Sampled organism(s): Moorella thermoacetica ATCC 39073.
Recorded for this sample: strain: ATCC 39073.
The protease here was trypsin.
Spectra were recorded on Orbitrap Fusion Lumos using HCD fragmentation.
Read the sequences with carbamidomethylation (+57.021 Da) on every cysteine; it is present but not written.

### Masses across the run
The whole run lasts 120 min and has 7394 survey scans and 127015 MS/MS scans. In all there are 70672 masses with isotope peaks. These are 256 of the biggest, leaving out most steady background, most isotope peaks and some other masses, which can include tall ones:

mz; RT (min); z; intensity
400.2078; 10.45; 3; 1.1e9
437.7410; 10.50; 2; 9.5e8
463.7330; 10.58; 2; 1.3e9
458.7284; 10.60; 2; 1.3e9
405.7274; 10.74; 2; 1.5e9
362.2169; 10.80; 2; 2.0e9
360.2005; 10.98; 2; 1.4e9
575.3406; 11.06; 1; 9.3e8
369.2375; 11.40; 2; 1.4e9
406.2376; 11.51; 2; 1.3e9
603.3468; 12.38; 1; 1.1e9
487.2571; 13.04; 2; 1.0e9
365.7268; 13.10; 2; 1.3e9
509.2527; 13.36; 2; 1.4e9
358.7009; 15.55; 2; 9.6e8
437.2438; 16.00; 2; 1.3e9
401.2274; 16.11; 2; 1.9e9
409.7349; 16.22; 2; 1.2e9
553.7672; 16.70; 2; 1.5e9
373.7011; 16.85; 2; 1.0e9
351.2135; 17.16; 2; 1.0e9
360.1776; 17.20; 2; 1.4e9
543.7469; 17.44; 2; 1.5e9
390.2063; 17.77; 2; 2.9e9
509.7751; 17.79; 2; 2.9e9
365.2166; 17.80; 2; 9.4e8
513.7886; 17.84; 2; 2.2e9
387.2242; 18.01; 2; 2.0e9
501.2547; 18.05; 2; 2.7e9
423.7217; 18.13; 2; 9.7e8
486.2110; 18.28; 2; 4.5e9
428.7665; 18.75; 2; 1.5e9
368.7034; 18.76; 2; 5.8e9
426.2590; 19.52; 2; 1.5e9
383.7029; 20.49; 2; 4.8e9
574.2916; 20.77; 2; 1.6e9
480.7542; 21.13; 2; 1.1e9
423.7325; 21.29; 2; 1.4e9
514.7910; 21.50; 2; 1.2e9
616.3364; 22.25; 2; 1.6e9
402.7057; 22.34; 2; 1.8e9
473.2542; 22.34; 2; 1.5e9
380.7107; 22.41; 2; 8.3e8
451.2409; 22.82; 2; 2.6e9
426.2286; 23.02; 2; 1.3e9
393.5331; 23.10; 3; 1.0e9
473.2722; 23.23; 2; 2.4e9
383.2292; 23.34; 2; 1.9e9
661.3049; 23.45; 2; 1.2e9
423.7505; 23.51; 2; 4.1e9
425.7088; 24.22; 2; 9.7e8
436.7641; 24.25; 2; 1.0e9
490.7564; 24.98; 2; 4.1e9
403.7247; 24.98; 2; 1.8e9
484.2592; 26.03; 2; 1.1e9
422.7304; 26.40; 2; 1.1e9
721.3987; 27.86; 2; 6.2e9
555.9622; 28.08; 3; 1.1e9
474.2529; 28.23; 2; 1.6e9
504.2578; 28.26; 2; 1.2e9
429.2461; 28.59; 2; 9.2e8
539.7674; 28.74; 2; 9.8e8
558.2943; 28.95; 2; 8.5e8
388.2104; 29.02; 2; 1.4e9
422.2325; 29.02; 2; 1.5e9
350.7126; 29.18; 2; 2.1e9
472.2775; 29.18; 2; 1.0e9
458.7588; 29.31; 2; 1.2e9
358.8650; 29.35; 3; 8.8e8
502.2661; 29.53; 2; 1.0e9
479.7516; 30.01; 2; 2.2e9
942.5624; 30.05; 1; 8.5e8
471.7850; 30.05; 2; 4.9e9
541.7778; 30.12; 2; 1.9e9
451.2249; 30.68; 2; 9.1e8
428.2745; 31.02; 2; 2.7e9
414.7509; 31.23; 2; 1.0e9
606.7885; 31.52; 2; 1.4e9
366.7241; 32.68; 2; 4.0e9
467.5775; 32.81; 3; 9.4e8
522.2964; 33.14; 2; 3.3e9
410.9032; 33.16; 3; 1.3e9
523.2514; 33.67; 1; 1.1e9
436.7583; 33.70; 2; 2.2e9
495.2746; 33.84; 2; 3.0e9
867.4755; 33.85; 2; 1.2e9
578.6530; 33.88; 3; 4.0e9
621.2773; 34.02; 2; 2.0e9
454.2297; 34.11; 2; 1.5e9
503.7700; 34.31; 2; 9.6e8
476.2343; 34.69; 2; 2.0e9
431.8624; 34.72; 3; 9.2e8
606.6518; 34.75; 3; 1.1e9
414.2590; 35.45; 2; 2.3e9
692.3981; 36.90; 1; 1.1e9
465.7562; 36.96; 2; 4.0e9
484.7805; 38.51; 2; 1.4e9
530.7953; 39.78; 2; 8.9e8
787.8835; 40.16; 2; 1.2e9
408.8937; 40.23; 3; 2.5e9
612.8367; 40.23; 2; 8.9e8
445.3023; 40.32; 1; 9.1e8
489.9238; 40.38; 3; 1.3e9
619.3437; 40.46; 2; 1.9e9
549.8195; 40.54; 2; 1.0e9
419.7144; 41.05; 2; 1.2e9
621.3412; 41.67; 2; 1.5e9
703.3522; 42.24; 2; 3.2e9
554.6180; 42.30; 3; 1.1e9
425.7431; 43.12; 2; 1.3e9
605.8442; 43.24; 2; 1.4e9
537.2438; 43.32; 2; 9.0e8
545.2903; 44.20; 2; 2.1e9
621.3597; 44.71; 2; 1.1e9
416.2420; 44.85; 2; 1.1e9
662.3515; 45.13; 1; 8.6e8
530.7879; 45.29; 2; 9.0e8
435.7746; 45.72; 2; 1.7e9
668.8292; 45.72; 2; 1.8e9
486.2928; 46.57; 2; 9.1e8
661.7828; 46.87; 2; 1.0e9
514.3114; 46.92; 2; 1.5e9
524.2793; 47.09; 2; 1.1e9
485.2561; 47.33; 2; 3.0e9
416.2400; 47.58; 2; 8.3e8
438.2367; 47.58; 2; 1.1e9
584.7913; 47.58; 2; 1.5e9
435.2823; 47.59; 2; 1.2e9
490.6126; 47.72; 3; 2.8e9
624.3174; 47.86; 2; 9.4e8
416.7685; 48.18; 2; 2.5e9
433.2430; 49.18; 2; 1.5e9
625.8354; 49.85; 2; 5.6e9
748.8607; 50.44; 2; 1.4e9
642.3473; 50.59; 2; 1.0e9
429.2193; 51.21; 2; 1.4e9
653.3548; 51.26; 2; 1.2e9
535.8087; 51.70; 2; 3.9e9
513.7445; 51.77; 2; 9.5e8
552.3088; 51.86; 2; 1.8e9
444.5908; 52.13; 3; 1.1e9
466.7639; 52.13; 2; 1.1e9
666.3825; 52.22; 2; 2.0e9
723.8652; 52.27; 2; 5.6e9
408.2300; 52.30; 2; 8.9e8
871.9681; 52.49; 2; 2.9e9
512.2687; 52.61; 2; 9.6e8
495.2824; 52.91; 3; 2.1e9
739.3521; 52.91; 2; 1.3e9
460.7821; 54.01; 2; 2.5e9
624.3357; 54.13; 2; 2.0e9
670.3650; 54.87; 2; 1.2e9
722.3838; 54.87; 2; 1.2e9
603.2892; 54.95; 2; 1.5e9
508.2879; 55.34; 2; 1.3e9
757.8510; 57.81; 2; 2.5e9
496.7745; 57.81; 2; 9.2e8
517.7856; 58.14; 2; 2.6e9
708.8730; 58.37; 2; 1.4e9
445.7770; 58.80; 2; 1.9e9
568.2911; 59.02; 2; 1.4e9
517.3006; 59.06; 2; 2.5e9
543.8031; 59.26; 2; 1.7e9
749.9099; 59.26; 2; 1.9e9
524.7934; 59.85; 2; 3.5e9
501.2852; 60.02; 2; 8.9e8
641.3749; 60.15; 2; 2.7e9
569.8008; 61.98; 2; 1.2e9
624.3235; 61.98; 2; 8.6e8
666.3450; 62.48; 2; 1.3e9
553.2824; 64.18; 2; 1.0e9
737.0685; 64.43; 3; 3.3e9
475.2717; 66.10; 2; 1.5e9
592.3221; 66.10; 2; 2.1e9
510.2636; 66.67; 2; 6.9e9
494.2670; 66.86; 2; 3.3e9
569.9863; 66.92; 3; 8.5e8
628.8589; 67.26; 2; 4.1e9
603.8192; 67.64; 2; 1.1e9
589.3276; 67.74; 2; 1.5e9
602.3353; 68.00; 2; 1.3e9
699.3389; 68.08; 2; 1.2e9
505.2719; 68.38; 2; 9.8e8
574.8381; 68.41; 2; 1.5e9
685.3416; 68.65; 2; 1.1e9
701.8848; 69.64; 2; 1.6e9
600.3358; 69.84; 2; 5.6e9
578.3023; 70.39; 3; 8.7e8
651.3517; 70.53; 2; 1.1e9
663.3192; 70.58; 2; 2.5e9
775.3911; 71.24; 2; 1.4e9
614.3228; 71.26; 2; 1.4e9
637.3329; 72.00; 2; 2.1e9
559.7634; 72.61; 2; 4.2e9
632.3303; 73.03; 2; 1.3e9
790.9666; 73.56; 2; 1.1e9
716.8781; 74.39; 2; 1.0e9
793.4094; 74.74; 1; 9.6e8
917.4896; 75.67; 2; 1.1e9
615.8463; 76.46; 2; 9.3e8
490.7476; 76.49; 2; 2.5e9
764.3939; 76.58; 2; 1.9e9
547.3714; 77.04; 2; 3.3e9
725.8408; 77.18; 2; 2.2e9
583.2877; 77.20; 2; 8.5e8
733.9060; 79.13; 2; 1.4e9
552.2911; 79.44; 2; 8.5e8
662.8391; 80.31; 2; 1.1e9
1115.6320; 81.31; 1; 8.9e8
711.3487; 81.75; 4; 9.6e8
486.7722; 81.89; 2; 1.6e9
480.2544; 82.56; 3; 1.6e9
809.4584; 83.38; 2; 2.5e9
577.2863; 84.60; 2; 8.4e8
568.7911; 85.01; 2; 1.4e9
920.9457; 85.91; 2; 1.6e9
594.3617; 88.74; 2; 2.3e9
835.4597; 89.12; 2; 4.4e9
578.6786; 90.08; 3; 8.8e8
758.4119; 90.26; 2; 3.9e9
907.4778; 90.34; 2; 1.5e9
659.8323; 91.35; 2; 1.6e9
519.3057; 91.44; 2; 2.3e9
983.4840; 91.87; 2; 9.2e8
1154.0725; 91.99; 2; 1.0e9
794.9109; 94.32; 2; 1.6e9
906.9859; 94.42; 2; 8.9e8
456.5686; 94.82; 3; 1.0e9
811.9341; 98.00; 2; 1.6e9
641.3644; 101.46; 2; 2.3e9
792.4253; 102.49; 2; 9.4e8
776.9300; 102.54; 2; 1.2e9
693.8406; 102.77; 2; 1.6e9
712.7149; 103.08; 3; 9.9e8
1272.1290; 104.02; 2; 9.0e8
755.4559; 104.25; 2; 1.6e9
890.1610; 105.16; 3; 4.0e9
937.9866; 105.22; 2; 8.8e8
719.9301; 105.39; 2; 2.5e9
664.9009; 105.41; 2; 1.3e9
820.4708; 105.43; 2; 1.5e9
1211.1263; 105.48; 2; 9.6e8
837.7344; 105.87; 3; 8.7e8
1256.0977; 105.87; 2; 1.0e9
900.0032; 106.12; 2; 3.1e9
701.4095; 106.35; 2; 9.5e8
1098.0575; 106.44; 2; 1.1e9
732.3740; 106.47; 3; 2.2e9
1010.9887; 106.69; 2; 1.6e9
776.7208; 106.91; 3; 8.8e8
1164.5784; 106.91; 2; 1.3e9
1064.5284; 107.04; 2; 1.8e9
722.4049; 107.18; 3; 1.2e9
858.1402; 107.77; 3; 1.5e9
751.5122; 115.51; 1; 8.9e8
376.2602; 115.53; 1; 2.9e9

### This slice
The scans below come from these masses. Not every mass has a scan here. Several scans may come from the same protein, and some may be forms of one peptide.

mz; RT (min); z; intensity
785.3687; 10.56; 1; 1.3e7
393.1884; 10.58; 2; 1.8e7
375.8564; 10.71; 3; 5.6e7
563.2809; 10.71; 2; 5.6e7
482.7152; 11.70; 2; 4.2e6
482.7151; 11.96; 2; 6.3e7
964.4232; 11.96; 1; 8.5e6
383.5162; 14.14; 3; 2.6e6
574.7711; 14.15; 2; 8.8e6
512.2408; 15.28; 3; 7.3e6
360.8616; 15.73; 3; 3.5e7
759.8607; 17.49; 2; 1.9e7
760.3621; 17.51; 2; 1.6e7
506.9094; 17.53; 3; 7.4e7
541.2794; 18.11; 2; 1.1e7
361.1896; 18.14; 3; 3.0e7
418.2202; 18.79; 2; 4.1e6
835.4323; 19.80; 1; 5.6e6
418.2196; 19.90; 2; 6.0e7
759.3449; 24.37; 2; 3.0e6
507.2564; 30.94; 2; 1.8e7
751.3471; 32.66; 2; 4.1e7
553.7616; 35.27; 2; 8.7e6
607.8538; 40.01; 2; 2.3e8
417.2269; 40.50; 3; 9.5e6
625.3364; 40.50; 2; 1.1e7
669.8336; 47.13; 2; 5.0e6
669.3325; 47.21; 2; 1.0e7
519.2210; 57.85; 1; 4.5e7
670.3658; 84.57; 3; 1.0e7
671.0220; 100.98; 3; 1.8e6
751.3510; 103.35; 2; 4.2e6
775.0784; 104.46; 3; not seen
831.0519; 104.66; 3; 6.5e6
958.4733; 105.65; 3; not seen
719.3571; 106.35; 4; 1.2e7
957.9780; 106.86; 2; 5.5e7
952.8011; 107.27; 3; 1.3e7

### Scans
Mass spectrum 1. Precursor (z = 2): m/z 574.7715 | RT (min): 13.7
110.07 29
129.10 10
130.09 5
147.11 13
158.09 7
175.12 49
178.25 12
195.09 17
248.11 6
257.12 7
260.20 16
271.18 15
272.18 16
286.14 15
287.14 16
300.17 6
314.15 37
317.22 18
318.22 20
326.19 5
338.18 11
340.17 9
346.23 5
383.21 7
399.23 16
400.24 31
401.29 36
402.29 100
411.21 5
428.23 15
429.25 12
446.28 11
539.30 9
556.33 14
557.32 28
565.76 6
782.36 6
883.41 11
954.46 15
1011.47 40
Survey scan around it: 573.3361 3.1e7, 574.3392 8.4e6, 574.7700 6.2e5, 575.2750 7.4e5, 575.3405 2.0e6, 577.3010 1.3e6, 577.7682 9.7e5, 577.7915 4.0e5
Putative peptide: HGATSVEEYR [confident]
Explained peaks: {"imm H": 110.07, "y1-NH3": 158.09, "y1": 175.12, "b2": 195.09, "b3-H2O": 248.11, "y2": 338.18, "parent-H2O(2+)": 565.76, "y6": 782.36, "y7": 883.41, "y8": 954.46, "y9": 1011.47}

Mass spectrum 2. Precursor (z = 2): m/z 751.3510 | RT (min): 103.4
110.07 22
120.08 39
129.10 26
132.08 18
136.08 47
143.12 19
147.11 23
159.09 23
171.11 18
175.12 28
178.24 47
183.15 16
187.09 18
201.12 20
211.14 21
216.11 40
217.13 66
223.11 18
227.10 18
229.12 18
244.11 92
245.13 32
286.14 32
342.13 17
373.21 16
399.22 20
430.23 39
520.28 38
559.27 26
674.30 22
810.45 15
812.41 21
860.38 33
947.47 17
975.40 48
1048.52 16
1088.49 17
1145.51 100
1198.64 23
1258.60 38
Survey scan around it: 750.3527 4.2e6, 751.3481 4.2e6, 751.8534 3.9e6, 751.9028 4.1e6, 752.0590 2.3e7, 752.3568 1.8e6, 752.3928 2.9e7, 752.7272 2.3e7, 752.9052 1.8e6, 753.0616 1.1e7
Putative peptide: GWLGLDWDEGPEK [confident]
Explained peaks: {"y1-H2O": 129.10, "int LG-CO": 143.12, "y1": 147.11, "imm W": 159.09, "int LG": 171.11, "int LD-CO": 201.12, "a2": 216.11, "int PE": 227.10, "int LD": 229.12, "b2": 244.11, "int GLD": 286.14, "y3": 373.21, "int LGLD": 399.22, "y4": 430.23, "y5": 559.27, "y6": 674.30, "y7": 860.38, "y8": 975.40, "y9": 1088.49, "y10": 1145.51, "y11": 1258.60}

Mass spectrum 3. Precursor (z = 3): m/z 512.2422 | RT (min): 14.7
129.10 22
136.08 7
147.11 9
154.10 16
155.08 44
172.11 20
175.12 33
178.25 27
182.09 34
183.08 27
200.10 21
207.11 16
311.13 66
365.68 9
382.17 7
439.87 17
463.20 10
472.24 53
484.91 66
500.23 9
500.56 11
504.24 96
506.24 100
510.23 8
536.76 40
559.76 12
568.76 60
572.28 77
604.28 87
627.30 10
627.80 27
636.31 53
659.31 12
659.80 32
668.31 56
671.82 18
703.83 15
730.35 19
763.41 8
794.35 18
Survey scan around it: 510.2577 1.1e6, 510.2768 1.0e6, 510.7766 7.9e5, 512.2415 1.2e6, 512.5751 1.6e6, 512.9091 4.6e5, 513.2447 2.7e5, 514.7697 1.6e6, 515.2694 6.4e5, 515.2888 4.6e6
Putative peptide: QAQAEGRPPM[Oxidation]YDR [confident]
Explained peaks: {"imm Y": 136.08, "a2": 172.11, "y1": 175.12, "b2-H2O": 182.09, "b2-NH3": 183.08, "b2": 200.10, "b3-NH3": 311.13, "b4-NH3": 382.17, "y8-CH4SO(2+)": 472.24, "y8(2+)": 504.24, "parent-H2O(3+)": 506.24, "b5-H2O": 510.23, "y9-CH4SO(2+)": 536.76, "y9-H2O(2+)": 559.76, "y9(2+)": 568.76, "y10-CH4SO(2+)": 572.28, "y10(2+)": 604.28, "y11-CH4SO(2+)": 636.31, "y11-NH3(2+)": 659.80, "y11(2+)": 668.31, "y12-CH4SO(2+)": 671.82, "y12(2+)": 703.83, "y6-CH4SO": 730.35, "y6": 794.35}

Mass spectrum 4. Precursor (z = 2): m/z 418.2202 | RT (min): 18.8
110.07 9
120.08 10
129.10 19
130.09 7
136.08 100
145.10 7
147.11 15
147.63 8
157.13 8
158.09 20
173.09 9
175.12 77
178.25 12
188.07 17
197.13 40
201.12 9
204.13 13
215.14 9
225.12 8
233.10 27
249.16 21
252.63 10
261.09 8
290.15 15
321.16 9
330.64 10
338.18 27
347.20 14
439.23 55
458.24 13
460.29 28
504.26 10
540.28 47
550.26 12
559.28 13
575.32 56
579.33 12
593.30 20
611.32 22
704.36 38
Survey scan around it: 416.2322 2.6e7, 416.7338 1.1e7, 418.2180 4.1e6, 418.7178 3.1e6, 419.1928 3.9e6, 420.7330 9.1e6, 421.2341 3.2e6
Putative peptide: YLTPADR [confident]
Explained peaks: {"imm Y": 136.08, "y1-NH3": 158.09, "y1": 175.12, "a2": 249.16, "y2": 290.15, "y4": 458.24, "y5": 559.28}
Likely interfering peptide: MEDITAR [z=2] - b2 261.09, y3 347.20, y4 460.29, y5 575.32, y6 704.36

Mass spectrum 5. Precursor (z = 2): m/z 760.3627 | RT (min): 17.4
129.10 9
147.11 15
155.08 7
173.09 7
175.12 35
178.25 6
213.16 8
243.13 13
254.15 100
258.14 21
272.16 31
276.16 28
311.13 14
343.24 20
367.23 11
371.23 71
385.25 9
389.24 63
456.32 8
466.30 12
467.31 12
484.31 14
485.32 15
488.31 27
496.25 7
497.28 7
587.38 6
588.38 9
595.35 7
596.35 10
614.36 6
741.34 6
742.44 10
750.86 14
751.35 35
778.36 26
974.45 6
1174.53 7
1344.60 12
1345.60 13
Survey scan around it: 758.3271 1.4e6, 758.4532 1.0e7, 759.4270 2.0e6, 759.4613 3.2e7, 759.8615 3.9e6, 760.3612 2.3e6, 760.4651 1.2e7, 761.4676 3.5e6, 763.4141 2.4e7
Putative peptide: QAQAEGRPPMYDR at M+1 [leaning]
Explained peaks: {"y1": 175.12, "b3-NH3": 311.13, "y8(2+)": 496.25, "parent-H2O(2+)": 750.86, "parent-NH3(2+)": 751.35, "y6": 778.36, "y8-NH3": 974.45, "y10-NH3": 1174.53, "b12": 1344.60, "b12 iso1": 1345.60}

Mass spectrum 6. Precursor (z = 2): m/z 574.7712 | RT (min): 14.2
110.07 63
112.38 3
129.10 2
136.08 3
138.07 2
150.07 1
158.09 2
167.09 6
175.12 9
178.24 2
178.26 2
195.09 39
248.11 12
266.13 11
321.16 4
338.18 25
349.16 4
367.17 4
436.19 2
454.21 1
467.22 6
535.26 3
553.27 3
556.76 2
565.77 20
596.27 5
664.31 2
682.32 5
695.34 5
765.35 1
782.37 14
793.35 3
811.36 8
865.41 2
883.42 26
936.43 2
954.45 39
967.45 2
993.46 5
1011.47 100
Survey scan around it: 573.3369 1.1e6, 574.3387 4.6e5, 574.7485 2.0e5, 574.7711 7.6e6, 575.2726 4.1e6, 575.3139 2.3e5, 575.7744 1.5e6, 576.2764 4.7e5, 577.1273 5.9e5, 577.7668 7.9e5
Same precursor as scan 1 and at about the same time. Recurring here: scan 1's b2, y1, y2, y6, y7, y8 and y9.
Putative peptide: HGATSVEEYR [confident]
Explained peaks: {"imm H": 110.07, "imm Y": 136.08, "y1-NH3": 158.09, "a2": 167.09, "y1": 175.12, "b2": 195.09, "b3-H2O": 248.11, "b3": 266.13, "y2-NH3": 321.16, "y2": 338.18, "b4-H2O": 349.16, "b4": 367.17, "b5-H2O": 436.19, "b5": 454.21, "y3": 467.22, "b6-H2O": 535.26, "b6": 553.27, "parent-H2O(2+)": 565.77, "y4": 596.27, "b7-H2O": 664.31, "b7": 682.32, "y5": 695.34, "y6": 782.37, "b8-H2O": 793.35, "b8": 811.36, "y7-H2O": 865.41, "y7": 883.42, "y8": 954.45, "y9-H2O": 993.46, "y9": 1011.47}

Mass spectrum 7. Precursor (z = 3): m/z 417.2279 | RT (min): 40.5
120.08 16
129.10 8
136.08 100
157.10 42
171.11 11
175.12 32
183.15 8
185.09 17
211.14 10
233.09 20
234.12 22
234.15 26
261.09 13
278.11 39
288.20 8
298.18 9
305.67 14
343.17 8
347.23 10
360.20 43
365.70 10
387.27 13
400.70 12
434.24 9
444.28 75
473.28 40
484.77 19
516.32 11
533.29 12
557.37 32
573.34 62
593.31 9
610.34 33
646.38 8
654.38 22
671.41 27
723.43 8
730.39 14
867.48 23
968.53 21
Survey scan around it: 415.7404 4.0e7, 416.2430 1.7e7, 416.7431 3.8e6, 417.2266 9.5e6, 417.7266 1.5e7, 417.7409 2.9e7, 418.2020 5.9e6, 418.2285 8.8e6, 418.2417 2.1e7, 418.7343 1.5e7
Putative peptide: PSPTGSLHIGGAR [confident]
Explained peaks: {"a2": 157.10, "y1": 175.12, "b2": 185.09, "y6(2+)": 305.67, "y4": 360.20, "y9(2+)": 434.24, "y5": 473.28, "y10(2+)": 484.77, "y11(2+)": 533.29, "int PTGSLH": 593.31, "y6": 610.34, "y7": 723.43, "y9": 867.48, "y10": 968.53}

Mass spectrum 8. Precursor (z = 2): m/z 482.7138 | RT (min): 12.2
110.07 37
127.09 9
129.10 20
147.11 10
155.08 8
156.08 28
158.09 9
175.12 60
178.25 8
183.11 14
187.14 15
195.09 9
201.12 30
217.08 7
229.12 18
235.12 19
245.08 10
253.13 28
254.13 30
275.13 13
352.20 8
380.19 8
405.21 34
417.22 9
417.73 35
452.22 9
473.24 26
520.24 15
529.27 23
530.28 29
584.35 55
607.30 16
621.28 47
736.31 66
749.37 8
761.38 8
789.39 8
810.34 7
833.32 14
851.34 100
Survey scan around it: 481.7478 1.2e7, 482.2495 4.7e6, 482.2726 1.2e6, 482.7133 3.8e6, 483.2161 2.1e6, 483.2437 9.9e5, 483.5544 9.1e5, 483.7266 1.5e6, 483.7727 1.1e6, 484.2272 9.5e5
Putative peptide: IDDTDTER [confident]
Explained peaks: {"y1-NH3": 158.09, "y1": 175.12, "a2": 201.12, "int DT": 217.08, "b2": 229.12, "y3": 405.21, "y4": 520.24, "y5": 621.28, "y6": 736.31, "y7-H2O": 833.32, "y7": 851.34}

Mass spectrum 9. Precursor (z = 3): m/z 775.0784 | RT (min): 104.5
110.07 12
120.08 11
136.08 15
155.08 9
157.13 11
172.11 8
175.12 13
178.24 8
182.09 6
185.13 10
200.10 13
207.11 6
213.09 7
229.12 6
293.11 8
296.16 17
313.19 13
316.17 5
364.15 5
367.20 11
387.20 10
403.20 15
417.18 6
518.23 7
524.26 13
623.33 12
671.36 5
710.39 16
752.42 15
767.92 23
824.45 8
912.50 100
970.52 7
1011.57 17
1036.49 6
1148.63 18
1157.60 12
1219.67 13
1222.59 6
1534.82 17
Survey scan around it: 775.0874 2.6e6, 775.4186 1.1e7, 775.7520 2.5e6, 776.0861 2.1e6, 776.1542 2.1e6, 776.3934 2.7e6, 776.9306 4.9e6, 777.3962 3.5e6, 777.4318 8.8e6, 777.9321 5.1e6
Putative peptide: QALAYELPAFAHVPMILAPDR [confident]
Explained peaks: {"imm H": 110.07, "imm F": 120.08, "imm Y": 136.08, "int AL-CO": 157.13, "a2": 172.11, "y1": 175.12, "b2-H2O": 182.09, "int AL": 185.13, "b2": 200.10, "int PD": 213.09, "int YE": 293.11, "b3-NH3": 296.16, "b3": 313.19, "int PAF": 316.17, "int AYE": 364.15, "b4-NH3": 367.20, "y3": 387.20, "int PAFAH": 524.26, "int PAFAHV": 623.33, "y14(2+)": 767.92, "y15(2+)": 824.45, "y8": 912.50, "y17(2+)": 970.52, "y9": 1011.57, "y10": 1148.63, "b11-H2O": 1157.60, "y11": 1219.67, "y14": 1534.82}

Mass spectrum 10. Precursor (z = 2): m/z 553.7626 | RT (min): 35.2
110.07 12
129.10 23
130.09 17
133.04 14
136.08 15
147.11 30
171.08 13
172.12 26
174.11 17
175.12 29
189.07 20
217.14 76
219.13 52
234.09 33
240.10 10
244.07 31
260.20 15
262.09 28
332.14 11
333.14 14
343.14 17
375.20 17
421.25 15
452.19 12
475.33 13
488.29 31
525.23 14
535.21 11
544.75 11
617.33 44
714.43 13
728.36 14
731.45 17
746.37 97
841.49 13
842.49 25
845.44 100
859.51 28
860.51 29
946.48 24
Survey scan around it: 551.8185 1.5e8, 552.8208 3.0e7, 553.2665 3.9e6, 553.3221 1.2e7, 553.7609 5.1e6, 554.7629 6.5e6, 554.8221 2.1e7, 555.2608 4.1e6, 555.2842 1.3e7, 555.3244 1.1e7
Putative peptide: CTVEELAER [confident]
Explained peaks: {"a1": 133.04, "y1": 175.12, "a2": 234.09, "b2-H2O": 244.07, "b2": 262.09, "b3-H2O": 343.14, "y3": 375.20, "y4": 488.29, "parent-H2O(2+)": 544.75, "y5": 617.33, "y6-H2O": 728.36, "y6": 746.37, "y7": 845.44, "y8": 946.48}

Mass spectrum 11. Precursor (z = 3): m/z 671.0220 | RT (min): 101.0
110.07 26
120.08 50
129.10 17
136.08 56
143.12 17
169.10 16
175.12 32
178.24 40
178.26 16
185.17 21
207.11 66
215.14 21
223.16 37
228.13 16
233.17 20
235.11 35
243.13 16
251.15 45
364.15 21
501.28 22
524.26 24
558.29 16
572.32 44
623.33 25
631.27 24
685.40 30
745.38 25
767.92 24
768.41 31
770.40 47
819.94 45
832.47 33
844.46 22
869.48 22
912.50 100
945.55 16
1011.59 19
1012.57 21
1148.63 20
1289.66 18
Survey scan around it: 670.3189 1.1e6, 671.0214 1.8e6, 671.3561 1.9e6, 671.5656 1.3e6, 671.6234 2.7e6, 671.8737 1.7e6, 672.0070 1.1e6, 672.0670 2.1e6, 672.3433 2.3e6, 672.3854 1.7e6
Compared with scan 9, the neutral mass is about 312.17 Da lighter. Recurring here: that scan's y1, y8, y10 and y14(2+).
Putative peptide: AYELPAFAHVPMILAPDR [fairly confident]
Explained peaks: {"imm H": 110.07, "imm F": 120.08, "imm Y": 136.08, "int PA": 169.10, "y1": 175.12, "a2": 207.11, "int EL-CO": 215.14, "b2": 235.11, "int EL": 243.13, "b3": 364.15, "int PAFAH": 524.26, "int PAFAHV": 623.33, "y14(2+)": 767.92, "b14-H2O(2+)": 768.41, "y8": 912.50, "y10": 1148.63}

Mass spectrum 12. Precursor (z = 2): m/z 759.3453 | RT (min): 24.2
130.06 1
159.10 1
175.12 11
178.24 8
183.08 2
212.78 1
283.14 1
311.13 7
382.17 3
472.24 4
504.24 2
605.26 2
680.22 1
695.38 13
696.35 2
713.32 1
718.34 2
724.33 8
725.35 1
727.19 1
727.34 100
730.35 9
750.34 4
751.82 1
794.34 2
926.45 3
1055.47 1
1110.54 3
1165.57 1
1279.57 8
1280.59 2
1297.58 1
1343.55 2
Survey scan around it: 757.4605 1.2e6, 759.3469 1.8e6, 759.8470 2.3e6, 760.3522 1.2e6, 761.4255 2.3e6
Against scan 3, the neutral mass is about 17.03 Da lighter. Recurring here: that scan's y1, y6 and y8(2+). Moved by the same mass: scan 3's b2 to 183.08.
Putative peptide: [Gln->pyro-Glu]-QAQAEGRPPM[Oxidation]YDR [confident]
Explained peaks: {"y1": 175.12, "b2": 183.08, "a3": 283.14, "b3": 311.13, "b4": 382.17, "y8-CH4SO(2+)": 472.24, "y8(2+)": 504.24, "b7": 724.33, "parent-CH4SO(2+)": 727.34, "y6-CH4SO": 730.35, "parent-H2O(2+)": 750.34, "y6": 794.34, "b12-CH4SO": 1279.57, "b12": 1343.55}

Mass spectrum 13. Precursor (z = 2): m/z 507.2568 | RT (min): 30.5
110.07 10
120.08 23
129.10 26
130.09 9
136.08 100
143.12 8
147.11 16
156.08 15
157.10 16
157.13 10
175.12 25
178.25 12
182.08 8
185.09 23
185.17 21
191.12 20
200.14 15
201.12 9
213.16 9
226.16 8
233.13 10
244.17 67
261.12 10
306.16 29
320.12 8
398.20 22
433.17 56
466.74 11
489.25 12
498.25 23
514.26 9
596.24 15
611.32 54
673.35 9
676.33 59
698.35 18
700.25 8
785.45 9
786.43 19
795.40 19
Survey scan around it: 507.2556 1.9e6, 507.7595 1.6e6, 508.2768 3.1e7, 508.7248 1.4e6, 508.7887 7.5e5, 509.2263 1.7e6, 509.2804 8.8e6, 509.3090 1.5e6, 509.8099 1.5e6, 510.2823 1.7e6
Putative peptide: FAPSPTGSLH [confident]
Explained peaks: {"imm H": 110.07, "imm F": 120.08, "y1": 156.08, "a2": 191.12, "y6(2+)": 306.16, "y8(2+)": 398.20, "parent-H2O(2+)": 498.25, "y5": 514.26, "y6": 611.32, "y7": 698.35, "y8": 795.40}

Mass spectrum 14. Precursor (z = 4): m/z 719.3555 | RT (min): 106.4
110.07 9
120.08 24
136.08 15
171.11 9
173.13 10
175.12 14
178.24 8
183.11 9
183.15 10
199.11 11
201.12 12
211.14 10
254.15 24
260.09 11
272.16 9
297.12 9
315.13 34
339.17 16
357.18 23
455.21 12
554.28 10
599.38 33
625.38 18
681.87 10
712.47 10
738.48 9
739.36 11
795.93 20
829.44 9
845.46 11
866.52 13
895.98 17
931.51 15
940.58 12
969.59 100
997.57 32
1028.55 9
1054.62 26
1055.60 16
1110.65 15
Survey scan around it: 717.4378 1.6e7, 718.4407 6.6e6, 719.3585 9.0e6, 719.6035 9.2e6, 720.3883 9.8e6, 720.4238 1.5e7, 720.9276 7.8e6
Putative peptide: SN[Deamidated]GMPTYNFATVIDDHLMQISHIIR [fairly confident]
Explained peaks: {"imm H": 110.07, "imm F": 120.08, "imm Y": 136.08, "y1": 175.12, "b3": 260.09, "y5": 625.38, "y11(2+)": 681.87, "y13(2+)": 795.93, "y14(2+)": 845.46, "y7": 866.52, "y15(2+)": 895.98, "y16(2+)": 931.51, "y8": 997.57, "y9": 1110.65}

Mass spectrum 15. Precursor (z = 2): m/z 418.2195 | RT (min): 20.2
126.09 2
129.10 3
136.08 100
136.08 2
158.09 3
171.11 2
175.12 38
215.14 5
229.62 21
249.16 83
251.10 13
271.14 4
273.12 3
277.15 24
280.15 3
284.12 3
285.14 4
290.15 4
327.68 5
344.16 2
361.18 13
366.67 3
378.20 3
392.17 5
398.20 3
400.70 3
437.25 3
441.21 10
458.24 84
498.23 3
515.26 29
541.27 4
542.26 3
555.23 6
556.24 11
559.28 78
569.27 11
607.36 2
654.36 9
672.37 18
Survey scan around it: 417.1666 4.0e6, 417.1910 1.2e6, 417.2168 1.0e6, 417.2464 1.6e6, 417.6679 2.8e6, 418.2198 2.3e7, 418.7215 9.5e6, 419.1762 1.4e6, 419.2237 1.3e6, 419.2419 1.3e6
Same precursor as scan 4. Recurring here: that scan's y1, y2, y4 and y5.
Putative peptide: YLTPADR [confident]
Explained peaks: {"imm Y": 136.08, "y1-NH3": 158.09, "y1": 175.12, "int LT": 215.14, "y4(2+)": 229.62, "a2": 249.16, "y5-H2O(2+)": 271.14, "y2-NH3": 273.12, "b2": 277.15, "y5(2+)": 280.15, "int PAD": 284.12, "y2": 290.15, "y6-H2O(2+)": 327.68, "y3-NH3": 344.16, "y3": 361.18, "b3": 378.20, "y4-NH3": 441.21, "y4": 458.24, "y5-H2O": 541.27, "y5-NH3": 542.26, "y5": 559.28, "y6-H2O": 654.36, "y6": 672.37}

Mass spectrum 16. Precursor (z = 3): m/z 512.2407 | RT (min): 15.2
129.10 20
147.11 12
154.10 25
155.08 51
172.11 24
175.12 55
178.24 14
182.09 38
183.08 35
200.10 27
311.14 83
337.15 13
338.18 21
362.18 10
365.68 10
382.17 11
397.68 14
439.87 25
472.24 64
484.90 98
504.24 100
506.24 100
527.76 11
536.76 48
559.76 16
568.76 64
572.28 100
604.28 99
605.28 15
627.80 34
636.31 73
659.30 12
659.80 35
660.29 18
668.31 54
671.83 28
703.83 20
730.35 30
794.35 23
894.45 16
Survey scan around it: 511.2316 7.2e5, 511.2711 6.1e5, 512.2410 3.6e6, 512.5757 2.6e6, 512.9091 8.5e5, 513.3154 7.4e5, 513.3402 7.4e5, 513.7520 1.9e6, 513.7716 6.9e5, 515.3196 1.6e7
Same precursor as scan 3 and at about the same time. The peaks in common include scan 3's b2, y1, y6, y8(2+), y9(2+), y10(2+), y11(2+) and y12(2+).
Putative peptide: QAQAEGRPPM[Oxidation]YDR [confident]
Explained peaks: {"a2": 172.11, "y1": 175.12, "b2-H2O": 182.09, "b2-NH3": 183.08, "b2": 200.10, "b3-NH3": 311.14, "b7-H2O(2+)": 362.18, "y6-CH4SO(2+)": 365.68, "b4-NH3": 382.17, "y6(2+)": 397.68, "y8-CH4SO(2+)": 472.24, "y8(2+)": 504.24, "parent-H2O(3+)": 506.24, "y9-CH4SO(2+)": 536.76, "y9-H2O(2+)": 559.76, "y9(2+)": 568.76, "y10-CH4SO(2+)": 572.28, "y10(2+)": 604.28, "y11-CH4SO(2+)": 636.31, "y11-H2O(2+)": 659.30, "y11-NH3(2+)": 659.80, "y11(2+)": 668.31, "y12-CH4SO(2+)": 671.83, "y12(2+)": 703.83, "y6-CH4SO": 730.35, "y6": 794.35}

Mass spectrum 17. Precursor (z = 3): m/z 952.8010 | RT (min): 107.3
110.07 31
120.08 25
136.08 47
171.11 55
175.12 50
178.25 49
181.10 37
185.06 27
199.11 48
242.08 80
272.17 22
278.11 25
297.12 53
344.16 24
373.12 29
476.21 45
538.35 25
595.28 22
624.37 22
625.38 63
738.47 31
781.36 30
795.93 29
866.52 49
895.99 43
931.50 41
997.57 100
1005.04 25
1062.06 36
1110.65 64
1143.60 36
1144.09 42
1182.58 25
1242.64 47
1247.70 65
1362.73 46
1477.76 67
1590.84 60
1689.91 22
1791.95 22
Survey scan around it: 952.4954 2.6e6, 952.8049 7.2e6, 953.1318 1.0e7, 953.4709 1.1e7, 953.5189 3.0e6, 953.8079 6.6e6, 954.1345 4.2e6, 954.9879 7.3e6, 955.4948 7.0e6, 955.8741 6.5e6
Relative to scan 14, this peptide measures about 18.01 Da lighter. Recurring here: that scan's y1, y5, y7, y8, y9, y13(2+), y15(2+) and y16(2+). Shifted by that mass: that scan's b3 to 242.08.
Putative peptide: SN[Ammonia-loss]GMPTYNFATVIDDHLMQISHIIR [leaning]
Explained peaks: {"imm H": 110.07, "imm F": 120.08, "imm Y": 136.08, "int PT-CO": 171.11, "y1": 175.12, "int PT-H2O": 181.10, "b2": 185.06, "int PT": 199.11, "b3": 242.08, "int YN": 278.11, "b4": 373.12, "int PTYN": 476.21, "y4": 538.35, "y5": 625.38, "y6": 738.47, "y13(2+)": 795.93, "y7": 866.52, "y15(2+)": 895.99, "y16(2+)": 931.50, "y8": 997.57, "y17(2+)": 1005.04, "y18(2+)": 1062.06, "y9": 1110.65, "y19(2+)": 1143.60, "y21(2+)": 1242.64, "y10": 1247.70, "y11": 1362.73, "y12": 1477.76, "y13": 1590.84, "y14": 1689.91}

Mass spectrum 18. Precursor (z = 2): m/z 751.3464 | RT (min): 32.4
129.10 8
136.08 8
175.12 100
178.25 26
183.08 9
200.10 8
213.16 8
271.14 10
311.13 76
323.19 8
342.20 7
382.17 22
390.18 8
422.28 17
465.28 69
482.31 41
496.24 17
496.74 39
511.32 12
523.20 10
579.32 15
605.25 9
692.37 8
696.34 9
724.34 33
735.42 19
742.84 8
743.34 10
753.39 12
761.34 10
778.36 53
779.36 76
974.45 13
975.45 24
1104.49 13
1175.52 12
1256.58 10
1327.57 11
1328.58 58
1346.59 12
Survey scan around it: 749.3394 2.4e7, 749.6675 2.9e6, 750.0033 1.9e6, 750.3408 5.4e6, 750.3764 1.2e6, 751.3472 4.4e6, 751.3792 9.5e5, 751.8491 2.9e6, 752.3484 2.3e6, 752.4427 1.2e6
Against scan 12, the neutral mass is about 16.00 Da lighter. Recurring here: that scan's b2, b3, b4, b7 and y1. Moved by the same mass, divided by the ion's charge: scan 12's b12 to 1327.57, y6 to 778.36, y8(2+) to 496.24.
Putative peptide: [Gln->pyro-Glu]-QAQAEGRPPMYDR [confident]
Explained peaks: {"imm Y": 136.08, "y1": 175.12, "b2": 183.08, "int AQA": 271.14, "b3": 311.13, "b4": 382.17, "y8(2+)": 496.24, "a7": 696.34, "b7": 724.34, "parent-NH3(2+)": 742.84, "parent-NH3(2+) iso1": 743.34, "y6-NH3": 761.34, "y6": 778.36, "y8-NH3": 974.45, "b12": 1327.57}

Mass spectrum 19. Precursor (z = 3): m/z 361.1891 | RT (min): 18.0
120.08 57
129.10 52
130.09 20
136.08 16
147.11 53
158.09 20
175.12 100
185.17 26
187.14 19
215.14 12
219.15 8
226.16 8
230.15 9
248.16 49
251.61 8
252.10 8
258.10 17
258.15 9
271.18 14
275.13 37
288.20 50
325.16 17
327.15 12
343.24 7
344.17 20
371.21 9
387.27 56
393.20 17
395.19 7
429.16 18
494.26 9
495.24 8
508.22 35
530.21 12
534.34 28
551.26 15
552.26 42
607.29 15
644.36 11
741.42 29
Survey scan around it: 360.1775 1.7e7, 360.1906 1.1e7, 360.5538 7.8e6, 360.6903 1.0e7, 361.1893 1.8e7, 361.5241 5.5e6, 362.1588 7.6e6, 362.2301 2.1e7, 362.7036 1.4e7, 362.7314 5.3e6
Putative peptide: HHN[Deamidated]GTFVLR [fairly confident]
Explained peaks: {"imm F": 120.08, "y1-NH3": 158.09, "y1": 175.12, "y2-NH3": 271.18, "b2": 275.13, "y2": 288.20, "y3": 387.27, "b4-H2O": 429.16, "b5-H2O": 530.21, "y4": 534.34}

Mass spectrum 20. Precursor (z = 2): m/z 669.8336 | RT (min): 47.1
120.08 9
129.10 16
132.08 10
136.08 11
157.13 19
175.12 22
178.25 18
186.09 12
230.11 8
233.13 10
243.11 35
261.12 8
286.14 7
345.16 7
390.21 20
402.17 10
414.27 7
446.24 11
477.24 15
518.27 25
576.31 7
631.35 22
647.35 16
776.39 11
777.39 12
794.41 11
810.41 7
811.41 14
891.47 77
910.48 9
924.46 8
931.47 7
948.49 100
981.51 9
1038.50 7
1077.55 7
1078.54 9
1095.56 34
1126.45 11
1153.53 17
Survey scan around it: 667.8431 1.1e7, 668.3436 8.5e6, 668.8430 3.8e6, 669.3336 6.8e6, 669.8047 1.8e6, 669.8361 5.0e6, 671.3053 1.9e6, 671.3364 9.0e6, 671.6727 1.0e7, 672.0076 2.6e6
Putative peptide: GGQFGPYLQSQR at M+1 [confident]
Explained peaks: {"imm F": 120.08, "imm Y": 136.08, "y1": 175.12, "int GQ": 186.09, "int PY-CO": 233.13, "b3": 243.11, "int PY": 261.12, "y3": 390.21, "y7(2+)": 446.24, "y4": 518.27, "y5": 631.35, "y6-NH3": 777.39, "y6": 794.41, "y7": 891.47, "y8-NH3": 931.47, "y8": 948.49, "y9-H2O": 1077.55, "y9-NH3": 1078.54, "y9": 1095.56}

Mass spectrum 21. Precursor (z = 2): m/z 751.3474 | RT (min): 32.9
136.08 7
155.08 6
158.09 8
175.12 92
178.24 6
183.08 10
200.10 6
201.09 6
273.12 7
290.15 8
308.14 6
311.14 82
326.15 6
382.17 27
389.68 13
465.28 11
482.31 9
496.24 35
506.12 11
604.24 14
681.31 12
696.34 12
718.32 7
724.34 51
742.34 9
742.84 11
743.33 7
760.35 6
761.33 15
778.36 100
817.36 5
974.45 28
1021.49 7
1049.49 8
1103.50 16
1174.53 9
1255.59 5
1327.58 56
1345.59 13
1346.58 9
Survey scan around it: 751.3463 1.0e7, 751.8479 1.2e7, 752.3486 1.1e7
The same precursor as scan 18 and at about the same time. The peaks in common include scan 18's b2, b3, b4, b7, b12, y1, y6 and y8(2+).
Putative peptide: [Gln->pyro-Glu]-QAQAEGRPPMYDR [confident]
Explained peaks: {"imm Y": 136.08, "a2": 155.08, "y1-NH3": 158.09, "y1": 175.12, "b2": 183.08, "int AQ": 200.10, "int AE": 201.09, "y2-NH3": 273.12, "y2": 290.15, "b3": 311.14, "b4": 382.17, "y6(2+)": 389.68, "y8(2+)": 496.24, "int PPMYD": 604.24, "y5": 681.31, "a7": 696.34, "b7": 724.34, "parent-H2O(2+)": 742.34, "parent-NH3(2+)": 742.84, "y6-H2O": 760.35, "y6-NH3": 761.33, "y6": 778.36, "y8-NH3": 974.45, "a10": 1021.49, "b10": 1049.49, "y9-NH3": 1103.50, "y10-NH3": 1174.53, "b12": 1327.58}

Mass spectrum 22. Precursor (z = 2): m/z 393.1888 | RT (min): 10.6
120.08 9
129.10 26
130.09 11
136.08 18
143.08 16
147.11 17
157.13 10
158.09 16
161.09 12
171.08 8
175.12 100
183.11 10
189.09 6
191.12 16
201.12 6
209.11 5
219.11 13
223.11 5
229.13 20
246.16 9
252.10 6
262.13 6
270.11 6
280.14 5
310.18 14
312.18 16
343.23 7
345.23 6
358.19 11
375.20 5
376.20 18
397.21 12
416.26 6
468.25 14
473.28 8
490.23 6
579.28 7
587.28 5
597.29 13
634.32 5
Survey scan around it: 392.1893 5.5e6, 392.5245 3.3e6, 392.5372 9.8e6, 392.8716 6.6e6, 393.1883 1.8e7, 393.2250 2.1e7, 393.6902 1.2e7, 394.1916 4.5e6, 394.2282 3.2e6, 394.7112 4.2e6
Putative peptide: STEASYK [confident]
Explained peaks: {"y1-H2O": 129.10, "y1-NH3": 130.09, "imm Y": 136.08, "y1": 147.11, "a2": 161.09, "b2-H2O": 171.08, "b2": 189.09, "y2": 310.18, "y3": 397.21, "y4": 468.25, "y5-H2O": 579.28, "y5": 597.29}

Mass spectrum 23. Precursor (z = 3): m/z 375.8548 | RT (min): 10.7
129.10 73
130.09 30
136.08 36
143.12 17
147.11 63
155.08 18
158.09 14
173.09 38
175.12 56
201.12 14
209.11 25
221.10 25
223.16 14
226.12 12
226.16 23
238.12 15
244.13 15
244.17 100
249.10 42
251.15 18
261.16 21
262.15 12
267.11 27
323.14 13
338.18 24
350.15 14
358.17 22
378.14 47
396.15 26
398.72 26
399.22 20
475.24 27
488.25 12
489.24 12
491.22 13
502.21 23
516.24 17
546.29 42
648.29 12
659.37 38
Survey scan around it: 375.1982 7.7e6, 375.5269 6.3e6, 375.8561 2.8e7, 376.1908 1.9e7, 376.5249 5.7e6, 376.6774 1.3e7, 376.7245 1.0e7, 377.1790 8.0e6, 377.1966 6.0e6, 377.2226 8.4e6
Putative peptide: AEEHLSNTPK [confident]
Explained peaks: {"y1-H2O": 129.10, "y1-NH3": 130.09, "y1": 147.11, "a2": 173.09, "y2-H2O": 226.16, "y2": 244.17, "int HLS": 338.18, "int EEH-H2O": 378.14, "int EEH": 396.15, "y7(2+)": 398.72, "y5": 546.29, "y6": 659.37}

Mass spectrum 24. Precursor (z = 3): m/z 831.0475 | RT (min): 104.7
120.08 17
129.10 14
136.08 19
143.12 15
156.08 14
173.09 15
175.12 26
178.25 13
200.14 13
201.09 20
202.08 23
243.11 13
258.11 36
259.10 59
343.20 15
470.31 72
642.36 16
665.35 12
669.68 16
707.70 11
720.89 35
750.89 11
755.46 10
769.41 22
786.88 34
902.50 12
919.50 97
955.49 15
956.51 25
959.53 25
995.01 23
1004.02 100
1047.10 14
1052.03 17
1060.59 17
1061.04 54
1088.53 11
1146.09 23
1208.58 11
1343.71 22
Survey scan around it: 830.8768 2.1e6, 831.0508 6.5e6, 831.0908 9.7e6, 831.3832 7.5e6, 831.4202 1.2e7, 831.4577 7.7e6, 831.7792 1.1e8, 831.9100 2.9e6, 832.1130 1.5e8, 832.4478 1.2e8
Putative peptide: SNGMPTYNFATVIDDHLMQISH [tentative]
Explained peaks: {"imm F": 120.08, "imm Y": 136.08, "y1": 156.08, "b2": 202.08, "y2": 243.11, "b3": 259.10, "y10": 1208.58}

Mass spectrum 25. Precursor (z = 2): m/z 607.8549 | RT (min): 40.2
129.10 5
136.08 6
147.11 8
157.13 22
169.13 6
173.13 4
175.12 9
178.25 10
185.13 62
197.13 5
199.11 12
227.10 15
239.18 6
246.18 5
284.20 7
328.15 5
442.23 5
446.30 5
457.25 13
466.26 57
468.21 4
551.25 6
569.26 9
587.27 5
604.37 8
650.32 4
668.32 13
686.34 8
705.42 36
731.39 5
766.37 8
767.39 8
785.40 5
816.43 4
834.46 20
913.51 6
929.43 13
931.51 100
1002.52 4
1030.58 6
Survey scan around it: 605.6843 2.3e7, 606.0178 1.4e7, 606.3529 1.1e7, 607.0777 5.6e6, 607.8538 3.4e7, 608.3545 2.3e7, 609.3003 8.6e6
Putative peptide: LAVPETGTTVVK [confident]
Explained peaks: {"y1-H2O": 129.10, "y1": 147.11, "a2": 157.13, "int VP-CO": 169.13, "b2": 185.13, "int VP": 197.13, "int PE-CO": 199.11, "int PE": 227.10, "y2": 246.18, "b3": 284.20, "int PET": 328.15, "y4": 446.30, "y9-H2O(2+)": 457.25, "y9(2+)": 466.26, "int PETGTT": 587.27, "y6": 604.37, "y7": 705.42, "y8": 834.46, "y9-H2O": 913.51, "y9": 931.51, "y10": 1030.58}

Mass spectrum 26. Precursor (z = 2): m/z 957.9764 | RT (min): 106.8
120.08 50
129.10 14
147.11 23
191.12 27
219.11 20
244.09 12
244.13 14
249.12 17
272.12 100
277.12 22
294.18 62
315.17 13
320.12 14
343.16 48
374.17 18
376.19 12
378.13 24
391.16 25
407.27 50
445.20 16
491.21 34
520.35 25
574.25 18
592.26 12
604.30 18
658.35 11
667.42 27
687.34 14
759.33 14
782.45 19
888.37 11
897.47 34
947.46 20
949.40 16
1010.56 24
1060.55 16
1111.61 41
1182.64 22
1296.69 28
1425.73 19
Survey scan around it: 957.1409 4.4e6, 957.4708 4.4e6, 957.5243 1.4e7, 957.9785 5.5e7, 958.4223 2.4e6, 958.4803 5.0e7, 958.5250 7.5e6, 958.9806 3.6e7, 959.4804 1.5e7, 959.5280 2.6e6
Putative peptide: GDVAFENATIDDFIIFK [confident]
Explained peaks: {"imm F": 120.08, "y1-H2O": 129.10, "y1": 147.11, "int AF-CO": 191.12, "int AF": 219.11, "int EN": 244.09, "a3": 244.13, "int FE-CO": 249.12, "b3": 272.12, "int FE": 277.12, "y2": 294.18, "a4": 315.17, "b4": 343.16, "int DFI": 376.19, "int DDF": 378.13, "y3": 407.27, "int TIDD": 445.20, "int IDDF": 491.21, "y4": 520.35, "y5": 667.42, "y6": 782.45, "b9-NH3": 888.37, "y7": 897.47, "y8": 1010.56, "y9": 1111.61, "y10": 1182.64, "y11": 1296.69, "y12": 1425.73}

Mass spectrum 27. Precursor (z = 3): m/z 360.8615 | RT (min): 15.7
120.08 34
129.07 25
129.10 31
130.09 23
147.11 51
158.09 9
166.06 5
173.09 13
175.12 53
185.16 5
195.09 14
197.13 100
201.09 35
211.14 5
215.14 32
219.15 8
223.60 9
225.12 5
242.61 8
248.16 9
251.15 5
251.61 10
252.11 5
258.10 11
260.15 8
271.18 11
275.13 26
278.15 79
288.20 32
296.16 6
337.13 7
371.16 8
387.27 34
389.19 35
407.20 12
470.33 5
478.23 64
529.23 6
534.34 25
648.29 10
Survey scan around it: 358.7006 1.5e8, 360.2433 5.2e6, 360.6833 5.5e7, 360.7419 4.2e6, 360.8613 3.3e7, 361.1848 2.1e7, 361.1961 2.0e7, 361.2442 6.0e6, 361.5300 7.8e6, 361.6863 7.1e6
Against scan 19, the neutral mass is about 0.98 Da lighter. Recurring here: that scan's b2, y1, y2, y3 and y4.
Putative peptide: HHNGTFVLR [confident]
Explained peaks: {"imm F": 120.08, "y1-NH3": 158.09, "y1": 175.12, "b3(2+)": 195.09, "b4(2+)": 223.60, "y2-NH3": 271.18, "b2": 275.13, "y2": 288.20, "b3-H2O": 371.16, "y3": 387.27, "b5-H2O": 529.23, "y4": 534.34}

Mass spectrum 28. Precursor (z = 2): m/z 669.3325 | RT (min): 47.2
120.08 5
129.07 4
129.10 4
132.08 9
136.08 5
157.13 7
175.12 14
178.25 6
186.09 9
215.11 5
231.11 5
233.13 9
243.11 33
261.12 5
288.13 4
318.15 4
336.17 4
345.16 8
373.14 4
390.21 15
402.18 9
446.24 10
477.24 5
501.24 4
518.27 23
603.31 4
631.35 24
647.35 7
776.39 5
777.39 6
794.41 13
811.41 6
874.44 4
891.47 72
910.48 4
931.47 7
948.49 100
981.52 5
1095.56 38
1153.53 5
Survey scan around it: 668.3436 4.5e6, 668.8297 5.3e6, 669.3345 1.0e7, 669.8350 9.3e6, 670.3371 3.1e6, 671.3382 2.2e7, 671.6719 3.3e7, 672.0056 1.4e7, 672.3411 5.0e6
Putative peptide: GGQFGPYLQSQR [confident]
Explained peaks: {"imm F": 120.08, "imm Y": 136.08, "y1": 175.12, "int GQ": 186.09, "a3": 215.11, "int PY-CO": 233.13, "b3": 243.11, "int PY": 261.12, "int GPY": 318.15, "y7(2+)": 446.24, "y4-NH3": 501.24, "y4": 518.27, "y10-H2O(2+)": 603.31, "y5": 631.35, "y6-NH3": 777.39, "y6": 794.41, "y7-NH3": 874.44, "y7": 891.47, "y8-NH3": 931.47, "y8": 948.49, "y9": 1095.56}

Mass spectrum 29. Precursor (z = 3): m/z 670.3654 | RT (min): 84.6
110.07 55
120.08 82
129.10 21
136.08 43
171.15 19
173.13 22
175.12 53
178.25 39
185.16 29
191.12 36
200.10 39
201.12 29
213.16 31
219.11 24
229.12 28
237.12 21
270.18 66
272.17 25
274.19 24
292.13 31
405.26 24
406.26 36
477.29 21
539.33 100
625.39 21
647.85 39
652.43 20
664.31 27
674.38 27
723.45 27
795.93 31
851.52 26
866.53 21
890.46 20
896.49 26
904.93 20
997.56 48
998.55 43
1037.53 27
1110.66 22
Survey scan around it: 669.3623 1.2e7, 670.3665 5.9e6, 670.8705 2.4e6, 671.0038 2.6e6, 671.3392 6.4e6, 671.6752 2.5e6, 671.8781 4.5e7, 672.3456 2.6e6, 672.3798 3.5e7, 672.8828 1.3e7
Against scan 14, this peptide measures about 865.32 Da lighter. The peaks in common include scan 14's y1, y7, y8, y9 and y13(2+).
Putative peptide: FATVIDDHLMQISHIIR [leaning]
Explained peaks: {"imm H": 110.07, "imm F": 120.08, "y1": 175.12, "a2": 191.12, "b2": 219.11, "y13(2+)": 795.93, "y7": 866.53, "y8": 997.56, "y9": 1110.66}

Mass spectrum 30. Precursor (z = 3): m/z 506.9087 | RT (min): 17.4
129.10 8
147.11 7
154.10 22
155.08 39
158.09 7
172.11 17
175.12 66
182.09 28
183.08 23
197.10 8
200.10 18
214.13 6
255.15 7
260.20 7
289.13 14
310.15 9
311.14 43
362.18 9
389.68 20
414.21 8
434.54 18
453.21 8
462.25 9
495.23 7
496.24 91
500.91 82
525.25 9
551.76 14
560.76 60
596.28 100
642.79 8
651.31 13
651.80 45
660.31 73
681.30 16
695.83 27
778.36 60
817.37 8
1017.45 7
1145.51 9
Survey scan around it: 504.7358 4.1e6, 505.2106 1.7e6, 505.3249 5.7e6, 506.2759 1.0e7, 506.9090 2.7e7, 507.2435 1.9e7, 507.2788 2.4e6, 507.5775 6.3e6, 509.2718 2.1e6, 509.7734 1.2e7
Relative to scan 16, this peptide measures about 16.00 Da lighter. The peaks in common include scan 16's b2 and y1. Moved by the same mass, divided by the ion's charge: scan 16's y6 to 778.36, y6(2+) to 389.68, y8(2+) to 496.24, y9(2+) to 560.76, y10(2+) to 596.28.
Putative peptide: QAQAEGRPPMYDR [confident]
Explained peaks: {"y1-NH3": 158.09, "a2": 172.11, "y1": 175.12, "b2-H2O": 182.09, "b2-NH3": 183.08, "b2": 200.10, "int GR": 214.13, "b3-H2O": 310.15, "b3-NH3": 311.14, "b7-H2O(2+)": 362.18, "y6(2+)": 389.68, "int AEGR": 414.21, "y3": 453.21, "y8(2+)": 496.24, "parent-H2O(3+)": 500.91, "b10-NH3(2+)": 525.25, "y9-H2O(2+)": 551.76, "y9(2+)": 560.76, "y10(2+)": 596.28, "y11-H2O(2+)": 651.31, "y11-NH3(2+)": 651.80, "y11(2+)": 660.31, "y5": 681.30, "y12(2+)": 695.83, "y6": 778.36}

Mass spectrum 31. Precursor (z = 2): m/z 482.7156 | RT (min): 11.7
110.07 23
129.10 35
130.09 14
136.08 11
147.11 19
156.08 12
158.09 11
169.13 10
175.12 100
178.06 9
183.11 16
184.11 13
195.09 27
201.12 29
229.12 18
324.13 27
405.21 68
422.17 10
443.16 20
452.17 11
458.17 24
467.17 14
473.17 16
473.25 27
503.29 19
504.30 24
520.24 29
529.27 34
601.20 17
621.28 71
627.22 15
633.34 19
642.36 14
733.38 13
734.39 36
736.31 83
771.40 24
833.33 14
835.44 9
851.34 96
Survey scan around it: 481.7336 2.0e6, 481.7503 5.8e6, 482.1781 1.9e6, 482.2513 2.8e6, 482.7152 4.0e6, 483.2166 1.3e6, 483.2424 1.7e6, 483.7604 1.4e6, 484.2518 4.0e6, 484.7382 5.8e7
The same precursor as scan 8 and at about the same time. Recurring here: scan 8's b2, y1, y3, y4, y5, y6 and y7.
Putative peptide: IDDTDTER [confident]
Explained peaks: {"y1-NH3": 158.09, "y1": 175.12, "a2": 201.12, "b2": 229.12, "y3": 405.21, "y4": 520.24, "y5": 621.28, "y6": 736.31, "y7-H2O": 833.33, "y7": 851.34}
Likely interfering peptide: GHEIPEAGR [z=2] - b2 195.09, b3 324.13, y5 529.27, y6 642.36, y7 771.40

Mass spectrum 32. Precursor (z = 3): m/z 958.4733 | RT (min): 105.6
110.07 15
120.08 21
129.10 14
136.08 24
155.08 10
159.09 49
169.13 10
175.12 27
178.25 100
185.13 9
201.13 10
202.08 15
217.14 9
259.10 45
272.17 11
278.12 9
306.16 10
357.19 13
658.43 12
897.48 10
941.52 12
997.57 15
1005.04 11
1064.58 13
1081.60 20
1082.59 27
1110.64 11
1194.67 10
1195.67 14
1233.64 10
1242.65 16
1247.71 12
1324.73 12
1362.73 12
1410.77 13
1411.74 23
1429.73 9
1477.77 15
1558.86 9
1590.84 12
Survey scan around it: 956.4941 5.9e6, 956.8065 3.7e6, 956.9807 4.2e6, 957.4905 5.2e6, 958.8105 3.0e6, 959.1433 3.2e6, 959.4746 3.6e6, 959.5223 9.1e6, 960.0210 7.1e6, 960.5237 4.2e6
Compared with scan 14, this peptide measures about 0.99 Da lighter. Shared peaks include that scan's y1, y8 and y9.
Putative peptide: SNGMPTYNFATVIDDHLMQISHIIR [fairly confident]
Explained peaks: {"imm H": 110.07, "imm F": 120.08, "imm Y": 136.08, "y1": 175.12, "b2": 202.08, "b3": 259.10, "y8": 997.57, "y17(2+)": 1005.04, "y9": 1110.64, "y21-H2O(2+)": 1233.64, "y21(2+)": 1242.65, "y10": 1247.71, "y11": 1362.73, "y12": 1477.77, "y13": 1590.84}

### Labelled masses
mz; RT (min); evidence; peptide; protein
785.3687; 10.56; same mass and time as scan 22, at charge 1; STEASYK; gltX
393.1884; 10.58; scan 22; STEASYK; gltX
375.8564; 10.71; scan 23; AEEHLSNTPK; gltX
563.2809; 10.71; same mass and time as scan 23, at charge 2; AEEHLSNTPK; gltX
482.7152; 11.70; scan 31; IDDTDTER; gltX
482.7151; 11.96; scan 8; IDDTDTER; gltX
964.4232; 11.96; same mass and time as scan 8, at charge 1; IDDTDTER; gltX
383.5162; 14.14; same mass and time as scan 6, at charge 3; HGATSVEEYR; gltX
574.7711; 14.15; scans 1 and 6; HGATSVEEYR; gltX
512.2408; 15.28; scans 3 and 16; QAQAEGRPPM[Oxidation]YDR; gltX
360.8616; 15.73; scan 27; HHNGTFVLR; gltX
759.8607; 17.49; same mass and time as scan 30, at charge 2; QAQAEGRPPMYDR; gltX
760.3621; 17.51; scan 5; QAQAEGRPPMYDR at M+1 (uncertain); gltX, if the peptide is right
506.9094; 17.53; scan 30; QAQAEGRPPMYDR; gltX
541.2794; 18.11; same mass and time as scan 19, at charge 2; HHN[Deamidated]GTFVLR; gltX
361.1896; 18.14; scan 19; HHN[Deamidated]GTFVLR; gltX
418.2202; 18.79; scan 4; YLTPADR; gltX
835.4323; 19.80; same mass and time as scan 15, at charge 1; YLTPADR; gltX
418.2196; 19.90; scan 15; YLTPADR; gltX
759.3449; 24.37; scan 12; [Gln->pyro-Glu]-QAQAEGRPPM[Oxidation]YDR; gltX
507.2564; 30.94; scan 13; FAPSPTGSLH; gltX
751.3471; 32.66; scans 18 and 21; [Gln->pyro-Glu]-QAQAEGRPPMYDR; gltX
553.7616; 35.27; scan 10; CTVEELAER; gltX
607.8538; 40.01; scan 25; LAVPETGTTVVK; gltX
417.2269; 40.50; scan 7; PSPTGSLHIGGAR; gltX
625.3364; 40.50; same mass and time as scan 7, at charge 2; PSPTGSLHIGGAR; gltX
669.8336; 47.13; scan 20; GGQFGPYLQSQR at M+1; gltX
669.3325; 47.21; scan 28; GGQFGPYLQSQR; gltX
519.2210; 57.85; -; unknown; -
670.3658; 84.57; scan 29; FATVIDDHLMQISHIIR (uncertain); gltX, if the peptide is right
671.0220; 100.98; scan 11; AYELPAFAHVPMILAPDR; gltX
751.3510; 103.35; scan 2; GWLGLDWDEGPEK; gltX
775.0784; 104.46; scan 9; QALAYELPAFAHVPMILAPDR; gltX
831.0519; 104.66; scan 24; SNGMPTYNFATVIDDHLMQISH (uncertain); gltX, if the peptide is right
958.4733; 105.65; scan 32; SNGMPTYNFATVIDDHLMQISHIIR; gltX
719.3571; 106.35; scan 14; SN[Deamidated]GMPTYNFATVIDDHLMQISHIIR; gltX
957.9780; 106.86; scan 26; GDVAFENATIDDFIIFK; gltX
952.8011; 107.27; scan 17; SN[Ammonia-loss]GMPTYNFATVIDDHLMQISHIIR (uncertain); gltX, if the peptide is right

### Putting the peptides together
- Scans 1, 2, 3, 4, 6, 7, 8, 9, 10, 11, 12, 13, 14, 15, 16, 18, 19, 20, 21, 22, 23, 25, 26, 27, 28, 30, 31 and 32: 17 peptides of Glutamate--tRNA ligase (gltX, Q2RJE3). These scans cover residues 8-22, 33-56, 63-87, 109-117, 120-132, 136-142, 156-167, 172-223, 229-249 and 256-265 of its 490 residues. Scans 5, 17, 24 and 29 may belong here too.